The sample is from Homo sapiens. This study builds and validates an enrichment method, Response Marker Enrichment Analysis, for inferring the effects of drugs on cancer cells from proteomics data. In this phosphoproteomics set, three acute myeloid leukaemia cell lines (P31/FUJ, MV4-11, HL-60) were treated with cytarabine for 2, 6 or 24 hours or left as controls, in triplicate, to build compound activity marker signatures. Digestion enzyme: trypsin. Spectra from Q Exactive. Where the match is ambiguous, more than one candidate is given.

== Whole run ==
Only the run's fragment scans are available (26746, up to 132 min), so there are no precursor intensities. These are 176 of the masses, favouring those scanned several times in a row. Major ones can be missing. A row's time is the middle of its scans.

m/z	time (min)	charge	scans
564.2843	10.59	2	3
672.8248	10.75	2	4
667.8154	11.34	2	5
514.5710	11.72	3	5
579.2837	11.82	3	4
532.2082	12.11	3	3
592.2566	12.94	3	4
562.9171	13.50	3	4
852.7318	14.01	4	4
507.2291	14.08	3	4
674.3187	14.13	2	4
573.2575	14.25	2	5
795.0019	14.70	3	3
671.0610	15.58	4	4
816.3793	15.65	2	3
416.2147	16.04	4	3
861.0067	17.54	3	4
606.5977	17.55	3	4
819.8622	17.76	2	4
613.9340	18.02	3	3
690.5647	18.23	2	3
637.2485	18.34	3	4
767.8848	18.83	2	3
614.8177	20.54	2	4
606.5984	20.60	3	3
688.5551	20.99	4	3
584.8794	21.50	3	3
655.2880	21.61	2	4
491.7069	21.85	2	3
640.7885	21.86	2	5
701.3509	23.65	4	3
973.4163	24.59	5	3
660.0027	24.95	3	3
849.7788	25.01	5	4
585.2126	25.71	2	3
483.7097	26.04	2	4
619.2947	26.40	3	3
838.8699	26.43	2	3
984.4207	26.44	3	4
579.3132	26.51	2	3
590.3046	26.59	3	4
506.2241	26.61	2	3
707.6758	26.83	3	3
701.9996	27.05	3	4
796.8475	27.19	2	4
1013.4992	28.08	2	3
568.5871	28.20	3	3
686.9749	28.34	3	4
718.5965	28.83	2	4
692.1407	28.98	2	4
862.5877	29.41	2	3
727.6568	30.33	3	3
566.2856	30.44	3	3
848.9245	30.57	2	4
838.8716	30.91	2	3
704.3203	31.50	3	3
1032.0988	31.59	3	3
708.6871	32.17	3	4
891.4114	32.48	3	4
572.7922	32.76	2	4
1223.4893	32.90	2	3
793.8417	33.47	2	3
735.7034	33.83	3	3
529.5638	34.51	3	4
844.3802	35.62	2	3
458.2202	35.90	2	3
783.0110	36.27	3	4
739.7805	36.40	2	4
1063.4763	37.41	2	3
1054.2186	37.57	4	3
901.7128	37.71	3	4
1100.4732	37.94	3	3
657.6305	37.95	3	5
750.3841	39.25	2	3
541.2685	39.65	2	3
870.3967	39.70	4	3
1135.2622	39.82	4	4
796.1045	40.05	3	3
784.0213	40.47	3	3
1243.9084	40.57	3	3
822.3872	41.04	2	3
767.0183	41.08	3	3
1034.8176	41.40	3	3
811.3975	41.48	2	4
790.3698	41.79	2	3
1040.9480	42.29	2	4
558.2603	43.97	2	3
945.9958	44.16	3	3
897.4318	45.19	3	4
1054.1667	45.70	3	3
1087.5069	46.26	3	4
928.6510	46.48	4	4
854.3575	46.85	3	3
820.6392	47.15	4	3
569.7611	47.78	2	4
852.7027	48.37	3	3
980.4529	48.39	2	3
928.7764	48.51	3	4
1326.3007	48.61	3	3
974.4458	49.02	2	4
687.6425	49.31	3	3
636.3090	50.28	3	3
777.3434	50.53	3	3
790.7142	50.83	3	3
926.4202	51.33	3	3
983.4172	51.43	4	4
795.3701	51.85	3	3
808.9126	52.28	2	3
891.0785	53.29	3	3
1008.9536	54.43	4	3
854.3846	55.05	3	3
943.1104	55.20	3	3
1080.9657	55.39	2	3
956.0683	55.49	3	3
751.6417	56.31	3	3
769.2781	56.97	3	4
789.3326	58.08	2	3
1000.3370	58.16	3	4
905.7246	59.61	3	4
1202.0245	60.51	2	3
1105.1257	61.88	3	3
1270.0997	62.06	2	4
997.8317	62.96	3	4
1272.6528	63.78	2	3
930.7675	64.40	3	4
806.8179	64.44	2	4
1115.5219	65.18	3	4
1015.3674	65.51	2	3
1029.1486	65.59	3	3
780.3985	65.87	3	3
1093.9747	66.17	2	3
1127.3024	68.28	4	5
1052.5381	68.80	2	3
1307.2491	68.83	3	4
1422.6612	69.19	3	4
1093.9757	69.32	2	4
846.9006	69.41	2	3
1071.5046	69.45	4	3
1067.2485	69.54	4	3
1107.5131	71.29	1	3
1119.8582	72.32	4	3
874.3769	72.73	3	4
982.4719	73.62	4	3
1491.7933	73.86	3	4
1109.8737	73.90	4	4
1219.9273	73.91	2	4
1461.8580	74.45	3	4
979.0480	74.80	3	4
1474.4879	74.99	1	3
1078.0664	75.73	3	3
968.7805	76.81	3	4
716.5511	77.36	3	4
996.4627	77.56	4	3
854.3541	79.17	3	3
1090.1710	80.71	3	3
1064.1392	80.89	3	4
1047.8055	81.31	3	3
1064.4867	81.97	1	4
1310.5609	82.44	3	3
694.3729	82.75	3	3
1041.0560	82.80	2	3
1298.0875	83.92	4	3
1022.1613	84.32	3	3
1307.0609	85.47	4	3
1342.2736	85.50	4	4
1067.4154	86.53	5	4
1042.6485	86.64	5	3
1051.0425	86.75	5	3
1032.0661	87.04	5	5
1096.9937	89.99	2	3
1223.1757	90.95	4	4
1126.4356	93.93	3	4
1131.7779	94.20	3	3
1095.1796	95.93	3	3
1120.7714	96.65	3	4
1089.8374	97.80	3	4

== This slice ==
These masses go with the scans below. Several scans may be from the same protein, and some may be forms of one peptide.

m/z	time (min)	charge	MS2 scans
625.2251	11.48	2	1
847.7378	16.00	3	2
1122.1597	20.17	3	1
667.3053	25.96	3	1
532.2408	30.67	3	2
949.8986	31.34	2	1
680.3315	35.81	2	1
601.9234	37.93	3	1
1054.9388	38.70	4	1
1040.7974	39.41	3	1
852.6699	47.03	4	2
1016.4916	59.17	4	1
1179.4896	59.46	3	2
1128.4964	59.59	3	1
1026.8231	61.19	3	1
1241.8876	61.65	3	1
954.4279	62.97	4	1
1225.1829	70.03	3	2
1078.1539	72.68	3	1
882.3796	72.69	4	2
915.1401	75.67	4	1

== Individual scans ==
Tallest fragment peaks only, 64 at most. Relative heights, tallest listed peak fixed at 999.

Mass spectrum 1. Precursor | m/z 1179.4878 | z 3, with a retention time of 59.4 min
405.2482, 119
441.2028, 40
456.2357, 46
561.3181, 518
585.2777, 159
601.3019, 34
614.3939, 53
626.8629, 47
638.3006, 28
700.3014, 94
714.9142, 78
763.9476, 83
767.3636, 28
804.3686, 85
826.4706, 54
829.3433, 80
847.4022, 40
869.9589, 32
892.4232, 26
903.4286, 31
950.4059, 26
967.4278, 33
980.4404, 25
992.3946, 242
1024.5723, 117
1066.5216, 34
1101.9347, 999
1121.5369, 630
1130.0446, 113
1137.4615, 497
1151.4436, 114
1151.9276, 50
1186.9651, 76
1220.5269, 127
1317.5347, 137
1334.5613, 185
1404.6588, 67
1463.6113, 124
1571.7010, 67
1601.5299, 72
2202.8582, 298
Peaks accounted for: 456.2357: y4; 585.2777: y5 +E; 700.3014: y6 +D; 829.3433: y7 +E; 992.3946: y8 +Y; 1220.5269: y10 +VE; 1334.5613: y11 +N; 1463.6113: y12 +E; 1317.5347: y22²⁺; 804.3686: b7; 903.4286: b8 +V; 1066.5216: b9 +Y; 2202.8582: b19; 1101.9347: y19-H3PO4²⁺; 1137.4615: y20-H3PO4²⁺
Leading candidate: GEIEFEVVYVAPEVDS[Phospho]DDENVEYEDESGHR
Chance of being right: 0.90
Competing matches: -

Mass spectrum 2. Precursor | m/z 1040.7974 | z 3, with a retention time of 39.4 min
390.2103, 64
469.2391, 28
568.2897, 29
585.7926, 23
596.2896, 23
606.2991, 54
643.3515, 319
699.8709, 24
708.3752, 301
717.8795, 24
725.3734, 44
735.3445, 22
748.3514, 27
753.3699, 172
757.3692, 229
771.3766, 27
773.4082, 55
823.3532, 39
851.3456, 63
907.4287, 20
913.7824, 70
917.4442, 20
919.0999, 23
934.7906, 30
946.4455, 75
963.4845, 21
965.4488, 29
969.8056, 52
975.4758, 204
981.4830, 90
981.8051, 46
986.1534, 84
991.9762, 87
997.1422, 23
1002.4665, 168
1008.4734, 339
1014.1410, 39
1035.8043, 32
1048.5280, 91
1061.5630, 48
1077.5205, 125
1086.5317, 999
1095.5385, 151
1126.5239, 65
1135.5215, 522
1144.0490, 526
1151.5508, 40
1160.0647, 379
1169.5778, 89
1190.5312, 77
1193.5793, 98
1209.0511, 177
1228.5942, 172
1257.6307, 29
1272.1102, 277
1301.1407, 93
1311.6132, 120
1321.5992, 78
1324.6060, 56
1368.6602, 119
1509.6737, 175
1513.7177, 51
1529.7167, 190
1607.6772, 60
Peaks accounted for: 390.2103: y3 +SQR; 643.3515: y6 +PGV; 596.2896: y11²⁺; 1513.7177: y14 +PPQ; 757.3692: y14²⁺; 1135.5215: y20²⁺; 1209.0511: y21²⁺ +F; 851.3456: b7; 1190.5312: b10 +PIE; 1607.6772: b13 +C[Carbamidomethyl]QE; 708.3752: y14-H3PO4²⁺; 748.3514: y14-H2O²⁺; 981.4830: y18-H3PO4²⁺; 1086.5317: y20-H3PO4²⁺; 1126.5239: y20-H2O²⁺; 1160.0647: y21-H3PO4²⁺; 1228.5942: y22-H3PO4²⁺; 1272.1102: y23-H3PO4²⁺; 1368.6602: y24-H2O²⁺; 469.2391: b5-H3PO4; 606.2991: b6-H3PO4; 753.3699: b7-H3PO4; 1509.6737: b13-H3PO4; 823.3532: a7
Leading candidate: ANT[Phospho]LSHFPIEC[Carbamidomethyl]QEPPQPARGS[Phospho]PGVSQR
Chance of being right: 0.65
Competing matches: ANTLS[Phospho]HFPIEC[Carbamidomethyl]QEPPQPARGS[Phospho]PGVSQR (0.20)
The doubt is over which residue is modified.

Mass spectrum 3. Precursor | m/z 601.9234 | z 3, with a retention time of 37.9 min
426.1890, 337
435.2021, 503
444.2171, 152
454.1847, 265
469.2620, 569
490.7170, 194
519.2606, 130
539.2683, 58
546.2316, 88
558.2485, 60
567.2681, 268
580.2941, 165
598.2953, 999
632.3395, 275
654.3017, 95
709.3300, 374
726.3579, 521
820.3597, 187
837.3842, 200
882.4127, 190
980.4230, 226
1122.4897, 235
Peaks accounted for: 598.2953: y4; 726.3579: y5 +Q; 454.1847: b4; 567.2681: b5 +I; 654.3017: b6 +S; 709.3300: y5-NH3; 837.3842: y6-NH3; 980.4230: b9-H3PO4; 490.7170: b9-H3PO4²⁺; 426.1890: a4
Leading candidate: ANMHISES[Phospho]QQEFFR
Chance of being right: 0.80
Competing matches: ANMHIS[Phospho]ESQQEFFR (0.10)
The doubt is over which residue is modified.

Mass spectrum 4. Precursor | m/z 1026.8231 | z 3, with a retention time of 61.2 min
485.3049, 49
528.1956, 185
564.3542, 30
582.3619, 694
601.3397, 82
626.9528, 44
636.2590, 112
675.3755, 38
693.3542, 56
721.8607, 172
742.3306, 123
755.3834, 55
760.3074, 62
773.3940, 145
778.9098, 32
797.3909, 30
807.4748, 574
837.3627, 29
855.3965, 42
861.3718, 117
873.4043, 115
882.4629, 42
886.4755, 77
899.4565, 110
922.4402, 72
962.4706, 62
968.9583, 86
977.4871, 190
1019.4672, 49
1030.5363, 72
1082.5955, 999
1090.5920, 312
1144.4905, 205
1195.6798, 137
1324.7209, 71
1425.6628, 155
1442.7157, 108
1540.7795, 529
Peaks accounted for: 485.3049: y4; 582.3619: y5 +P; 807.4748: y7 +PQ; 1090.5920: y10 +PGE; 742.3306: y13²⁺ +PES[Phospho]; 1144.4905: b11; 1425.6628: b14 +PLA; 693.3542: y13-H3PO4²⁺; 1442.7157: y14-H3PO4; 721.8607: y14-H3PO4²⁺
Leading candidate: LSLTSDPEEGDPLALGPES[Phospho]PGEPQPPQLK
Chance of being right: 0.90
Competing matches: -

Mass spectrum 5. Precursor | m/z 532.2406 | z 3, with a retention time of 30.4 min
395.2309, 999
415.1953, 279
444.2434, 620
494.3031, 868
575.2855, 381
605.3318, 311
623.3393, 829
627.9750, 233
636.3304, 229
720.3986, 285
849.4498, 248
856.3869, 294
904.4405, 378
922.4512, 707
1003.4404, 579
Peaks accounted for: 395.2309: y3 +FTK; 494.3031: y4 +V; 623.3393: y5 +E; 444.2434: b4; 575.2855: b5 +M; 605.3318: y5-H2O; 922.4512: y8-H3PO4; 1003.4404: b9-H3PO4
Leading candidate: KTVDMES[Phospho]TEVFTK
Chance of being right: 0.90
Competing matches: -

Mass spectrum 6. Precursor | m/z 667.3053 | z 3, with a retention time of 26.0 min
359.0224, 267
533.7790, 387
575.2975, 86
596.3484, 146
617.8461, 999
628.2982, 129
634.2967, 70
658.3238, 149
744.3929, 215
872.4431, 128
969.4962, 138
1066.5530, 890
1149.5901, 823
Peaks accounted for: 744.3929: y6; 872.4431: y7 +Q; 969.4962: y8 +P; 1066.5530: y9 +P; 533.7790: y9²⁺; 1149.5901: y10-H3PO4; 575.2975: y10-H3PO4²⁺
Leading candidate: FSDSTSKT[Phospho]PPQEELPTR
Chance of being right: 0.80
Competing matches: something else (0.20)

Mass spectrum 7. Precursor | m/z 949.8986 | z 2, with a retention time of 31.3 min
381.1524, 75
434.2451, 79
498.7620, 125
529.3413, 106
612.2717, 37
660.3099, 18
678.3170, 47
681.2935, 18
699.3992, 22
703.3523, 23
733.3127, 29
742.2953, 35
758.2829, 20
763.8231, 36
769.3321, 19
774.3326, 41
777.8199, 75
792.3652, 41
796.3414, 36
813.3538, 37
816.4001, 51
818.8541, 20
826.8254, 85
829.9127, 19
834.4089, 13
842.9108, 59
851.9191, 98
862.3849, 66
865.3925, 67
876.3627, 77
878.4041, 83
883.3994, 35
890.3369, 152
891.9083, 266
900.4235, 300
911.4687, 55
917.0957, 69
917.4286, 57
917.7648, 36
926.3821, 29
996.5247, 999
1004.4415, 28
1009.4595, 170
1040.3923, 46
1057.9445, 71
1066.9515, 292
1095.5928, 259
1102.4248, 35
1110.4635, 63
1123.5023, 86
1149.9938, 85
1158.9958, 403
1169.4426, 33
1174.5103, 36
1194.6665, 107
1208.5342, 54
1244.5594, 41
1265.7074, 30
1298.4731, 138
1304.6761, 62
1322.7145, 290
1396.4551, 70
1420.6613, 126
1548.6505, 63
Peaks accounted for: 529.3413: y5; 1009.4595: y9; 1123.5023: y10 +N; 1420.6613: y13 +PSL; 890.3369: b8; 1102.4248: b10 +PD; 699.3992: y7-H3PO4; 911.4687: y9-H3PO4; 1322.7145: y13-H3PO4; 381.1524: b4-H3PO4; 678.3170: b7-H3PO4; 758.2829: b7-H2O; 792.3652: b8-H3PO4; 1004.4415: b10-H3PO4
Leading candidate: S[Phospho]HSSPSLNPDTS[Phospho]PITAK
Chance of being right: 0.45
Competing matches: SHSS[Phospho]PSLNPDTS[Phospho]PITAK (0.20); S[Phospho]HSSPSLNPDT[Phospho]SPITAK (0.10); SHSS[Phospho]PSLNPDT[Phospho]SPITAK (0.05); something else (0.20)
The doubt is over which residue is modified.

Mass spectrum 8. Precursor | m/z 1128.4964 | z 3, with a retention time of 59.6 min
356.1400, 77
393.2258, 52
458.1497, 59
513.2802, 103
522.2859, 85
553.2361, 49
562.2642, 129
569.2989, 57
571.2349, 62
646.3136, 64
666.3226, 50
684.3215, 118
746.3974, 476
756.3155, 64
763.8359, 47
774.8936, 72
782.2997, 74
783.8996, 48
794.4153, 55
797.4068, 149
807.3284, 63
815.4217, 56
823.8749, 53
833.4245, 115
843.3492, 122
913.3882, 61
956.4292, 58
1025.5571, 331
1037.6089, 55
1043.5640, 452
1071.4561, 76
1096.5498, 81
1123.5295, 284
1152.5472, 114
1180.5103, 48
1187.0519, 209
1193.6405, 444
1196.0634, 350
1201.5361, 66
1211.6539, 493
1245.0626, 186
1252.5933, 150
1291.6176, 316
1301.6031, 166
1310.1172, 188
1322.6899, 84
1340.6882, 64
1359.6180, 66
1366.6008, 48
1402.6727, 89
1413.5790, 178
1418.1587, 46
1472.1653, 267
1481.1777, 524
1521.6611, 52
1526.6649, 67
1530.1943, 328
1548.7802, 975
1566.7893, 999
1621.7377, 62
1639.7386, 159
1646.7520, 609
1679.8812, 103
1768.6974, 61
Peaks accounted for: 393.2258: y3 +AFR; 746.3974: y6 +PQQ; 913.3882: y7 +S[Phospho]; 1123.5295: y9 +PL; 562.2642: y9²⁺; 1291.6176: y11 +PA; 646.3136: y11²⁺; 1646.7520: y14 +PEE; 823.8749: y14²⁺; 1201.5361: y21²⁺; 1245.0626: y22²⁺ +S; 1301.6031: y23²⁺ +L; 782.2997: b7; 815.4217: y7-H3PO4; 1025.5571: y9-H3PO4; 513.2802: y9-H3PO4²⁺; 1193.6405: y11-H3PO4; 1322.6899: y12-H3PO4; 1402.6727: y12-H2O; 1548.7802: y14-H3PO4; 774.8936: y14-H3PO4²⁺; 1152.5472: y21-H3PO4²⁺; 1196.0634: y22-H3PO4²⁺; 1252.5933: y23-H3PO4²⁺; 1310.1172: y24-H3PO4²⁺; 1418.1587: y26-H3PO4²⁺; 1530.1943: y28-H3PO4²⁺; 569.2989: b6-H3PO4; 684.3215: b7-H3PO4; 797.4068: b8-H3PO4; 1526.6649: b15-H3PO4; 763.8359: b15-H3PO4²⁺; 1639.7386: b16-H3PO4; 1187.0519: b23-H3PO4²⁺
Leading candidate: LLGS[Phospho]SEDLSSDSESHLPEEPAPLS[Phospho]PQQAFR
Chance of being right: 0.70
Competing matches: LLGSS[Phospho]EDLSSDSESHLPEEPAPLS[Phospho]PQQAFR (0.20)
The doubt is over which residue is modified.

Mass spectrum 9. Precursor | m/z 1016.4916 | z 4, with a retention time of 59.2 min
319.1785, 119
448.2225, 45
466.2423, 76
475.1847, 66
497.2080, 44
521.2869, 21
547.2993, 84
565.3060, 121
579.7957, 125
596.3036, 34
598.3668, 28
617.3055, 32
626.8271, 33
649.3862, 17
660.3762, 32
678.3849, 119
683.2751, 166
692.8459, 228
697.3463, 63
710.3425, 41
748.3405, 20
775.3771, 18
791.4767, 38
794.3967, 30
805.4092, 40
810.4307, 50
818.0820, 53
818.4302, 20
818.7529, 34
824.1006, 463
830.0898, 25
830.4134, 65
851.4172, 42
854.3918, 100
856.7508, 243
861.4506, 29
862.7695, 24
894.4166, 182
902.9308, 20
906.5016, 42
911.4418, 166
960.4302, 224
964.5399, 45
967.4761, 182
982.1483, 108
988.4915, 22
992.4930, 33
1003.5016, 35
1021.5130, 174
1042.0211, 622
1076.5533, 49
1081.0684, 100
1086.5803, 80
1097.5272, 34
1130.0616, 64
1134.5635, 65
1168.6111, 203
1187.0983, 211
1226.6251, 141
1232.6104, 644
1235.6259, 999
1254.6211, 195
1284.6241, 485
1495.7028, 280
Peaks accounted for: 579.7957: y10²⁺; 692.8459: y12²⁺ +PE; 854.3918: y14²⁺ +RS[Phospho]; 960.4302: y16²⁺ +PD; 1130.0616: y19²⁺ +LLI; 1284.6241: y22²⁺ +PPD; 856.7508: y22³⁺; 466.2423: b4; 565.3060: b5 +V; 678.3849: b6 +I; 791.4767: b7 +L; 906.5016: b8 +D; 1021.5130: b9 +D; 1495.7028: b13; 902.9308: b16²⁺ +PPD; 805.4092: y14-H3PO4²⁺; 911.4418: y16-H3PO4²⁺; 1081.0684: y19-H3PO4²⁺; 1187.0983: y21-H3PO4²⁺; 1235.6259: y22-H3PO4²⁺; 448.2225: b4-H2O; 547.2993: b5-H2O; 660.3762: b6-H2O; 1003.5016: b9-H2O; 894.4166: b16-NH3²⁺; 475.1847: internal-DDPF; 649.3862: internal-PPDLLI; 710.3425: internal-PEPTRE
Leading candidate: INHTVILDDPFDDPPDLLIPDRS[Phospho]PEPTREQLDSGR
Chance of being right: 0.90
Competing matches: -

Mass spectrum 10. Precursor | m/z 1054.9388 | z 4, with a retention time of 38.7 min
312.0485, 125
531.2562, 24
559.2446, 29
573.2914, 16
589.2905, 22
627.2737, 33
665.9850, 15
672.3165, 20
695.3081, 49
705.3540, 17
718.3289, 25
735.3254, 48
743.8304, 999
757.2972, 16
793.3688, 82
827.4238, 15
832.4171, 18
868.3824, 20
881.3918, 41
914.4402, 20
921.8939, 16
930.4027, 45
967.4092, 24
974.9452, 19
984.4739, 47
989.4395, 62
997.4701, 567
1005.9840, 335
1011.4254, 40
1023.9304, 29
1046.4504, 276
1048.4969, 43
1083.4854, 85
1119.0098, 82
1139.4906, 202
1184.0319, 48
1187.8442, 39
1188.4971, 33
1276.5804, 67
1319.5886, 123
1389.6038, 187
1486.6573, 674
Peaks accounted for: 589.2905: y6; 718.3289: y7 +E; 1048.4969: y10 +DSK; 1389.6038: y13 +PED; 695.3081: y13²⁺; 1486.6573: y14 +P; 743.8304: y14²⁺; 793.3688: y15²⁺ +V; 559.2446: b5; 735.3254: y14-NH3²⁺; 921.8939: b17-H3PO4²⁺; 531.2562: a5
Leading candidate: AVSDWIDEQEKGSS[Phospho]EQAESDNMDVPPEDDSKEGAGEQK
Chance of being right: 0.25
Competing matches: AVSDWIDEQEKGS[Phospho]SEQAESDNMDVPPEDDSKEGAGEQK (0.20); AVSDWIDEQEKGSSEQAES[Phospho]DNMDVPPEDDSKEGAGEQK (0.15); something else (0.40)
The doubt is over which residue is modified.

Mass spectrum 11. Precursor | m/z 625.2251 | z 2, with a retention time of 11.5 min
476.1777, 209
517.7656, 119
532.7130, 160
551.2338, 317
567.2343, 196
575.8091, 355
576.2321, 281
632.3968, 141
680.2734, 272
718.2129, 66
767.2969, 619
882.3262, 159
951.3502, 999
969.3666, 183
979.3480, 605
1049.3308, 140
Peaks accounted for: 551.2338: y5; 680.2734: y6 +E; 767.2969: y7 +S; 882.3262: y8 +D; 1049.3308: y9 +S[Phospho]; 951.3502: y9-H3PO4; 476.1777: y9-H3PO4²⁺; 532.7130: y10-H3PO4²⁺; 576.2321: prec-H3PO4²⁺
Leading candidate: SLS[Phospho]DSESDDSK
Chance of being right: 0.95
Competing matches: -

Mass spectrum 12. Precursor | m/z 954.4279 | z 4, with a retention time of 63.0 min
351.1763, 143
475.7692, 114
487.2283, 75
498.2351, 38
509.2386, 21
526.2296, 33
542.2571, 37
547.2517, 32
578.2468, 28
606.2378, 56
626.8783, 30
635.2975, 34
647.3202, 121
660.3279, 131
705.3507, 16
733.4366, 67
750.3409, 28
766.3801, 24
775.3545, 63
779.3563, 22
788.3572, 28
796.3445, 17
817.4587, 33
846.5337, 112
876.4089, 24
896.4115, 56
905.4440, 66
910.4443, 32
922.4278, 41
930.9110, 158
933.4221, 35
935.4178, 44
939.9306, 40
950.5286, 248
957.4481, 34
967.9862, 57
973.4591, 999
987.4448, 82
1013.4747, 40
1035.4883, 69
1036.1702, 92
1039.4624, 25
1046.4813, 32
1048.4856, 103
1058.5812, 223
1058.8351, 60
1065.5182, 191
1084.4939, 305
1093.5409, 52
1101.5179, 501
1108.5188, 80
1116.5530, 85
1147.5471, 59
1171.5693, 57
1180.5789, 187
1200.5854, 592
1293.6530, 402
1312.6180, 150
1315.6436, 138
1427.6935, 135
Peaks accounted for: 547.2517: y4; 660.3279: y5 +I; 775.3545: y6 +D; 876.4089: y7 +T; 973.4591: y8 +P; 487.2283: y8²⁺; 1101.5179: y9 +Q; 1200.5854: y10 +V; 1427.6935: y12 +NI; 967.9862: y17²⁺; 1093.5409: y19²⁺ +NH; 1315.6436: y23²⁺; 526.2296: b5; 1084.4939: y9-NH3; 542.2571: y9-H2O²⁺; 705.3507: y12-H2O²⁺; 1048.4856: b19-H3PO4²⁺; 498.2351: a5
Leading candidate: SSGFFS[Phospho]SFEESDIENHLISGHNIVQPTDIEENR
Chance of being right: 0.40
Competing matches: SSGFFSS[Phospho]FEESDIENHLISGHNIVQPTDIEENR (0.35); SSGFFSSFEES[Phospho]DIENHLISGHNIVQPTDIEENR (0.05); something else (0.20)
The doubt is over which residue is modified.

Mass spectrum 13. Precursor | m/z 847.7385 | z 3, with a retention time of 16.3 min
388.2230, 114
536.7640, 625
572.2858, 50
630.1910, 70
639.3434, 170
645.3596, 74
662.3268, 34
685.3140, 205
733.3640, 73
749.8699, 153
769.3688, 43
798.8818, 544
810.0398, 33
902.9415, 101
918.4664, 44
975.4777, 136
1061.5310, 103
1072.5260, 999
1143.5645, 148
Peaks accounted for: 388.2230: y4; 645.3596: y6 +EK; 918.4664: y9 +GTD; 975.4777: y10 +G; 1072.5260: y11 +P; 536.7640: y11²⁺; 1143.5645: y12 +A; 572.2858: y12²⁺; 639.3434: b6; 902.9415: y19-H3PO4²⁺; 1061.5310: b10-H3PO4
Leading candidate: DKAPVQPQQS[Phospho]PAAAPGGTDEKPSGK
Chance of being right: 0.90
Competing matches: -

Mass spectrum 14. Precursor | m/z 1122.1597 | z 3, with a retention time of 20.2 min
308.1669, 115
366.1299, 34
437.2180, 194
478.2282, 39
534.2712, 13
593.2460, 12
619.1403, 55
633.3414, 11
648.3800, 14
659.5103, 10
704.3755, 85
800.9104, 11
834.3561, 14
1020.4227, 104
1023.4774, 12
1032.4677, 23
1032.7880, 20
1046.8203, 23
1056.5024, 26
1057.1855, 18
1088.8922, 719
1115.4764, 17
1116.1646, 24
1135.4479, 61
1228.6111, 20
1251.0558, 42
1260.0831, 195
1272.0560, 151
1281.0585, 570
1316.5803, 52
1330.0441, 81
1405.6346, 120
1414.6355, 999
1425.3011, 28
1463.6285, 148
Peaks accounted for: 478.2282: y4; 593.2460: y5 +D; 1330.0441: y24²⁺; 1463.6285: y27²⁺ +PVA; 308.1669: b3 +VAH; 437.2180: b4 +E; 534.2712: b5 +P; 633.3414: b6 +V; 704.3755: b7 +A; 834.3561: y8-H3PO4; 1020.4227: y10-H3PO4; 1135.4479: y11-H3PO4; 1281.0585: y24-H3PO4²⁺; 1316.5803: y25-H3PO4²⁺; 1414.6355: y27-H3PO4²⁺; 1056.5024: b20-H2O²⁺; 1115.4764: prec-H2O³⁺
Leading candidate: VAHEPVAPPEDKESESEAKVDGETAS[Phospho]DSESR selected as M+2
Chance of being right: 0.45
Competing matches: VAHEPVAPPEDKESESEAKVDGET[Phospho]ASDSESR selected as M+2 (0.35); something else (0.20)
The doubt is over which residue is modified.

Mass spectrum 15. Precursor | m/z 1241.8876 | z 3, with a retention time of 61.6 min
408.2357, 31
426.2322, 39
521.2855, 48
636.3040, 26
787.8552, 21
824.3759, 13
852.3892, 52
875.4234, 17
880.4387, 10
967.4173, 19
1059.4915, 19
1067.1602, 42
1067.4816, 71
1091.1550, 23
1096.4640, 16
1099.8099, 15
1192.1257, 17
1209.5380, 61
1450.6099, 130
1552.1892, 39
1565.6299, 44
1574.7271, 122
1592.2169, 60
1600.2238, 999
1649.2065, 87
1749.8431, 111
Peaks accounted for: 521.2855: y4; 636.3040: y5 +D; 852.3892: y7 +TD; 967.4173: y8 +D; 1096.4640: y9 +E; 1209.5380: y10 +L; 1649.2065: y30²⁺; 426.2322: b5; 1450.6099: y13-H3PO4; 1565.6299: y14-H3PO4; 1600.2238: y30-H3PO4²⁺
Leading candidate: GSPLAPGPAC[Carbamidomethyl]GALRPAEWGTLDGS[Phospho]DLEDTDDAFQR selected as M+1
Chance of being right: 0.90
Competing matches: -

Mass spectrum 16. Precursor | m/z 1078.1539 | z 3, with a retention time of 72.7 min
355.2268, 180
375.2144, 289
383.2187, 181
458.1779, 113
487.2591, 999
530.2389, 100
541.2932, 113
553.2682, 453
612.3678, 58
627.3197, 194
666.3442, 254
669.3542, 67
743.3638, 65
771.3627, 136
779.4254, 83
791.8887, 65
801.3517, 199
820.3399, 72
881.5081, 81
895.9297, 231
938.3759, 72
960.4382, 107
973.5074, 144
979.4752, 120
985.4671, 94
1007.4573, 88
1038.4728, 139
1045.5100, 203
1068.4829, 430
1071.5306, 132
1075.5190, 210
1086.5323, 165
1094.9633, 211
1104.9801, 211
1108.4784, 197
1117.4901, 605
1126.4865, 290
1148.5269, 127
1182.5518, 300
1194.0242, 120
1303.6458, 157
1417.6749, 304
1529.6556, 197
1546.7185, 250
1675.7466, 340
Peaks accounted for: 553.2682: y5; 666.3442: y6 +I; 779.4254: y7 +L; 973.5074: y9 +GH; 487.2591: y9²⁺; 1417.6749: y13; 1546.7185: y14 +E; 1675.7466: y15 +E; 960.4382: y17²⁺ +ML; 1182.5518: y21²⁺; 771.3627: b7-H3PO4; 1086.5323: b10-H3PO4; 1045.5100: prec-H3PO4³⁺
Leading candidate: T[Phospho]VSLC[Carbamidomethyl]DITITQ[Deamidated]MLEEDSNQGHLIGDFSK
Chance of being right: 0.40
Competing matches: TVS[Phospho]LC[Carbamidomethyl]DITITQMLEEDSNQGHLIGDFSK selected as M+1 (0.20); T[Phospho]VSLC[Carbamidomethyl]DITITQMLEEDSNQGHLIGDFSK selected as M+1 (0.10); TVSLC[Carbamidomethyl]DIT[Phospho]ITQMLEEDSNQGHLIGDFSK selected as M+1 (0.10); something else (0.20)

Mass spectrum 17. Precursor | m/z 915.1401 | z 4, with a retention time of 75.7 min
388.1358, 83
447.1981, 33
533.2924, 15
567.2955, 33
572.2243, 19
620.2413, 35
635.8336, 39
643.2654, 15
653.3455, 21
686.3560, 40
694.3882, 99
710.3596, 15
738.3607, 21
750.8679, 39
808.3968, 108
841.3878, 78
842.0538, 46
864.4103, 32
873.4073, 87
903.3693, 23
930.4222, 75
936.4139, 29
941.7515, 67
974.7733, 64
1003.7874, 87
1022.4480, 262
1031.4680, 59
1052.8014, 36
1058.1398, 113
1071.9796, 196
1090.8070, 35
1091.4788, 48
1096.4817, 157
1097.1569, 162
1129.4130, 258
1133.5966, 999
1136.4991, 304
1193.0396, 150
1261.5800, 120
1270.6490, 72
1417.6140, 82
Peaks accounted for: 694.3882: y6; 1133.5966: y10; 567.2955: y10²⁺; 1270.6490: y11 +H; 635.8336: y11²⁺; 686.3560: y12²⁺ +T; 750.8679: y13²⁺ +E; 808.3968: y14²⁺ +D; 930.4222: y16²⁺ +DE; 1090.8070: y27³⁺; 1417.6140: b11; 864.4103: y15-NH3²⁺; 1022.4480: y18-H3PO4²⁺; 1071.9796: y19-H3PO4²⁺; 1136.4991: y20-H3PO4²⁺; 1193.0396: y21-H3PO4²⁺; 1261.5800: y22-H3PO4²⁺; 620.2413: b5-H2O
Leading candidate: [Acetyl]-MVDYSVWDHIEVS[Phospho]DDEDETHPNIDTASLFR
Chance of being right: 0.90
Competing matches: -

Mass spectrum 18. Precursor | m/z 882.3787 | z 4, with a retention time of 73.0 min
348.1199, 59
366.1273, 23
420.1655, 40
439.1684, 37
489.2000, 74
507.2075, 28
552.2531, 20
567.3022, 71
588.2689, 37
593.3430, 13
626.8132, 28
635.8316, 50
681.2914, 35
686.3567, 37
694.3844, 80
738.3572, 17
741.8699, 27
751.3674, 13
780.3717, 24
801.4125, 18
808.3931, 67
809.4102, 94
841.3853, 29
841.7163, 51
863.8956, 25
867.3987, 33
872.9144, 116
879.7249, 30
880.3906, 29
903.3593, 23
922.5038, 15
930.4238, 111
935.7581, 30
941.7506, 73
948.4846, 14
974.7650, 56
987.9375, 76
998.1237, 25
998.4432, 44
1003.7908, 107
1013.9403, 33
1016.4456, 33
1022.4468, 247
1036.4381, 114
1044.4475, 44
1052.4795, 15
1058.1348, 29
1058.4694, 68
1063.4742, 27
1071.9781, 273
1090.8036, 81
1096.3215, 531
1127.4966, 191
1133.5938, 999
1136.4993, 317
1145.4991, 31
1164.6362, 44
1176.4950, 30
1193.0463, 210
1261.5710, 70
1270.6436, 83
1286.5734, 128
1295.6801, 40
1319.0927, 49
Against scan 17, the neutral mass is about 131.05 Da lighter. Shared peaks include scan 17's y10, y10²⁺, y11, y11²⁺, y12²⁺, y14²⁺, y16²⁺ and y27³⁺. Shifted by that mass: scan 17's b11 to 1286.5734 (b10 here).
Peaks accounted for: 593.3430: y5; 694.3844: y6 +T; 809.4102: y7 +D; 922.5038: y8 +I; 1133.5938: y10 +PN; 567.3022: y10²⁺; 1270.6436: y11 +H; 635.8316: y11²⁺; 686.3567: y12²⁺ +T; 808.3931: y14²⁺ +DE; 872.9144: y15²⁺ +E; 930.4238: y16²⁺ +D; 987.9375: y17²⁺ +D; 1036.4381: y26³⁺; 1090.8036: y27³⁺ +Y; 507.2075: b4; 1044.4475: b8; 1286.5734: b10 +IE; 741.8699: y13-H2O²⁺; 863.8956: y15-H2O²⁺; 1022.4468: y18-H3PO4²⁺; 1071.9781: y19-H3PO4²⁺; 1136.4993: y20-H3PO4²⁺; 1176.4950: y20-H2O²⁺; 1193.0463: y21-H3PO4²⁺; 1261.5710: y22-H3PO4²⁺; 1319.0927: y23-H3PO4²⁺; 489.2000: b4-H2O; 588.2689: b5-H2O; 1016.4456: a8; 348.1199: internal-DYS-H2O; 366.1273: internal-DYS
Leading candidate: [Acetyl]-VDYSVWDHIEVS[Phospho]DDEDETHPNIDTASLFR
Chance of being right: 0.99
Competing matches: -

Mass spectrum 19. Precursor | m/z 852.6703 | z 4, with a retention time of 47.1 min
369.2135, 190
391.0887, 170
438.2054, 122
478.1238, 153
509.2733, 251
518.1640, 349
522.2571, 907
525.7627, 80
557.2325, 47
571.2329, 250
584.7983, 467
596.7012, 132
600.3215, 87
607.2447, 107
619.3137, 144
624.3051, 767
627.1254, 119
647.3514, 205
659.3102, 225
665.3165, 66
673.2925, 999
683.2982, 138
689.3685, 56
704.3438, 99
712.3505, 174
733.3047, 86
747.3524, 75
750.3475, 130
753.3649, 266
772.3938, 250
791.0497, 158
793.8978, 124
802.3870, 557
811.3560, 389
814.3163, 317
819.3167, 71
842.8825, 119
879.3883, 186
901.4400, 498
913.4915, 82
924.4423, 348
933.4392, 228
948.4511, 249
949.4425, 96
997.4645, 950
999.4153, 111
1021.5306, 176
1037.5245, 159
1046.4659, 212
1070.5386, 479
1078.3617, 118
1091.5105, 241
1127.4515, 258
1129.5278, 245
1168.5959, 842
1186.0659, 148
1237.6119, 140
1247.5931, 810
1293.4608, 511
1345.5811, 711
Peaks accounted for: 683.2982: y5; 811.3560: y6 +Q; 924.4423: y7 +L; 1037.5245: y8 +L; 1129.5278: b21²⁺; 1186.0659: b22²⁺ +L; 791.0497: b22³⁺; 1345.5811: b13-NH3; 673.2925: b13-NH3²⁺
Leading candidate: T[Phospho]PTHQPPKPGSPGRPAC[Carbamidomethyl]PLSNLLLQSYEER
Chance of being right: 0.35
Competing matches: TPTHQPPKPGS[Phospho]PGRPAC[Carbamidomethyl]PLSNLLLQSYEER (0.15); TPT[Phospho]HQPPKPGSPGRPAC[Carbamidomethyl]PLSNLLLQSYEER (0.05); something else (0.45)
The doubt is over which residue is modified.

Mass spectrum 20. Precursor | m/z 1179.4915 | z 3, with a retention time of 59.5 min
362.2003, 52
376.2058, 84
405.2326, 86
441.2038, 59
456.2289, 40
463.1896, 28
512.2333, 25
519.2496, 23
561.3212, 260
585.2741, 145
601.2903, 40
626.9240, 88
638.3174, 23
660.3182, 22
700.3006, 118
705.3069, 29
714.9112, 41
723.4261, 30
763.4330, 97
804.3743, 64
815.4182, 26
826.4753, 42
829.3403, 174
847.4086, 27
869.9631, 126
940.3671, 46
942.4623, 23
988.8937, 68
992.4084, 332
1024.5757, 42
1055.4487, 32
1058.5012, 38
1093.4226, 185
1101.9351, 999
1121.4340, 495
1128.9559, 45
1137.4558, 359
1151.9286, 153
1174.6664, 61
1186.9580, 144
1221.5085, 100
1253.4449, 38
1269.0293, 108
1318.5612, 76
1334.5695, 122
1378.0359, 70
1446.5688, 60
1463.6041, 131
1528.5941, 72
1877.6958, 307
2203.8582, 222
Same precursor as scan 1 and at about the same time. The peaks in common include that scan's b7, y4, y5, y6, y7, y8, y11 and y12.
Peaks accounted for: 456.2289: y4; 585.2741: y5 +E; 700.3006: y6 +D; 829.3403: y7 +E; 992.4084: y8 +Y; 1121.4340: y9 +E; 1334.5695: y11 +NV; 1463.6041: y12 +E; 705.3069: b6; 804.3743: b7 +V; 1446.5688: y12-NH3; 1877.6958: y16-H3PO4; 988.8937: y17-H3PO4²⁺; 1101.9351: y19-H3PO4²⁺; 1137.4558: y20-H3PO4²⁺
Leading candidate: GEIEFEVVYVAPEVDS[Phospho]DDENVEYEDESGHR
Chance of being right: 0.90
Competing matches: -

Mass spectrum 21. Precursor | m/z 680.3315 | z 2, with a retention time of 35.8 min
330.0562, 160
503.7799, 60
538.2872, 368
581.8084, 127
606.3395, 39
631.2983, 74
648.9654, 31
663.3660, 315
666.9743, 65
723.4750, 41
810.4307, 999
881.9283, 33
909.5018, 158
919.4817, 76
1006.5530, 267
Peaks accounted for: 606.3395: y6; 663.3660: y7 +G; 810.4307: y8 +F; 909.5018: y9 +V; 1006.5530: y10 +P; 503.7799: y10²⁺; 538.2872: y11-H3PO4²⁺; 581.8084: y12-H3PO4²⁺
Leading candidate: VSS[Phospho]PVFGATSSIK
Chance of being right: 0.95
Competing matches: -

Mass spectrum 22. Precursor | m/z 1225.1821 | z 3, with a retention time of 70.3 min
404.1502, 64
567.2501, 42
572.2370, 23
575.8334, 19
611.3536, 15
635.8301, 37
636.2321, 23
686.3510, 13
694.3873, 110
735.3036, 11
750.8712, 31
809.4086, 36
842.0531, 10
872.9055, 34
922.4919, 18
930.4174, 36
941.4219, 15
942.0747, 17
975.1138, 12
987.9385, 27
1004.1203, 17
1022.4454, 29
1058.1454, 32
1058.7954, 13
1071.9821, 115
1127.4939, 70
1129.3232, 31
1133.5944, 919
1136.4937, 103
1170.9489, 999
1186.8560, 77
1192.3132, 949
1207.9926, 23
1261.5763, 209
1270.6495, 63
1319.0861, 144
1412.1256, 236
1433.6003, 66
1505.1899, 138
Relative to scan 17, the neutral mass is about 15.99 Da heavier. The peaks in common include scan 17's y6, y10, y11, y11²⁺, y12²⁺, y13²⁺ and y16²⁺. Shifted by that mass: scan 17's b11 to 1433.6003.
Peaks accounted for: 694.3873: y6; 809.4086: y7 +D; 922.4919: y8 +I; 1133.5944: y10 +PN; 1270.6495: y11 +H; 635.8301: y11²⁺; 686.3510: y12²⁺ +T; 750.8712: y13²⁺ +E; 872.9055: y15²⁺ +ED; 930.4174: y16²⁺ +D; 987.9385: y17²⁺ +D; 404.1502: b3 +[Acetyl]-M[Oxidation]VD; 1433.6003: b11; 1022.4454: y18-H3PO4²⁺; 1071.9821: y19-H3PO4²⁺; 1136.4937: y20-H3PO4²⁺; 1261.5763: y22-H3PO4²⁺; 1319.0861: y23-H3PO4²⁺; 1412.1256: y24-H3PO4²⁺; 1505.1899: y26-H3PO4²⁺; 636.2321: b5-H2O; 735.3036: b6-H2O
Leading candidate: [Acetyl]-M[Oxidation]VDYSVWDHIEVS[Phospho]DDEDETHPNIDTASLFR
Chance of being right: 0.99
Competing matches: -

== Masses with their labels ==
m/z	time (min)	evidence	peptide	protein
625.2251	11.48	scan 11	SLS[Phospho]DSESDDSK	CBX3
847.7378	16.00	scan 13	DKAPVQPQQS[Phospho]PAAAPGGTDEKPSGK	PSMD2
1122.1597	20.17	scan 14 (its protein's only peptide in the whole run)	VAHEPVAPPEDKESESEAKVDGETAS[Phospho]DSESR selected as M+2 (site uncertain)	CDS2 (rests on one peptide)
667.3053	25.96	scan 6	FSDSTSKT[Phospho]PPQEELPTR (uncertain)	RBBP8, if the peptide is right
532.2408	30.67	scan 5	KTVDMES[Phospho]TEVFTK	CSN1S2 of Bos taurus, a contaminant
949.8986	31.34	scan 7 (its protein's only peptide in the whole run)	S[Phospho]HSSPSLNPDTS[Phospho]PITAK (only a guess)	PSD3, if the peptide is right (rests on one peptide)
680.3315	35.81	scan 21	VSS[Phospho]PVFGATSSIK	RBBP8
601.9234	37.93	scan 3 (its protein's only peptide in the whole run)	ANMHISES[Phospho]QQEFFR (site uncertain)	C1orf21 (rests on one peptide)
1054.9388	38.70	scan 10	AVSDWIDEQEKGSS[Phospho]EQAESDNMDVPPEDDSKEGAGEQK (only a guess)	ILF3, if the peptide is right
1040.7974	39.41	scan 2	ANT[Phospho]LSHFPIEC[Carbamidomethyl]QEPPQPARGS[Phospho]PGVSQR (site uncertain)	TBC1D1
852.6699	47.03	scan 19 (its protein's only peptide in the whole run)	T[Phospho]PTHQPPKPGSPGRPAC[Carbamidomethyl]PLSNLLLQSYEER (only a guess)	CCDC97, if the peptide is right (rests on one peptide)
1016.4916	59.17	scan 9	INHTVILDDPFDDPPDLLIPDRS[Phospho]PEPTREQLDSGR	PPIL4
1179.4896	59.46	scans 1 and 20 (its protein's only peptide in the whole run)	GEIEFEVVYVAPEVDS[Phospho]DDENVEYEDESGHR	GOPC (rests on one peptide)
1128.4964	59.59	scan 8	LLGS[Phospho]SEDLSSDSESHLPEEPAPLS[Phospho]PQQAFR (site uncertain)	TBC1D1
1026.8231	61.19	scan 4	LSLTSDPEEGDPLALGPES[Phospho]PGEPQPPQLK	FKBP15
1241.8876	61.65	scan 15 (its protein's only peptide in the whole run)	GSPLAPGPAC[Carbamidomethyl]GALRPAEWGTLDGS[Phospho]DLEDTDDAFQR selected as M+1	SPATA13 (rests on one peptide)
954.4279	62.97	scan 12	SSGFFS[Phospho]SFEESDIENHLISGHNIVQPTDIEENR (only a guess)	TBC1D1, if the peptide is right
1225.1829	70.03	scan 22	[Acetyl]-M[Oxidation]VDYSVWDHIEVS[Phospho]DDEDETHPNIDTASLFR	CDC37
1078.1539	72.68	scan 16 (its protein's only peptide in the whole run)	T[Phospho]VSLC[Carbamidomethyl]DITITQ[Deamidated]MLEEDSNQGHLIGDFSK (modification uncertain)	CDC25C (rests on one peptide)
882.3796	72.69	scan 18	[Acetyl]-VDYSVWDHIEVS[Phospho]DDEDETHPNIDTASLFR	CDC37
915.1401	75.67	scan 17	[Acetyl]-MVDYSVWDHIEVS[Phospho]DDEDETHPNIDTASLFR	CDC37

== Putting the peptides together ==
- Scans 2 and 8: 2 peptides of TBC1 domain family member 1 (TBC1D1, Q86TI0). These scans cover residues 562-591 and 594-620 of its 1168 residues. Scan 12 may belong here too.
- Scans 17, 18 and 22: 2 peptides of Hsp90 co-chaperone Cdc37 (CDC37, Q16543). These scans cover residues 1-30 of its 378 residues.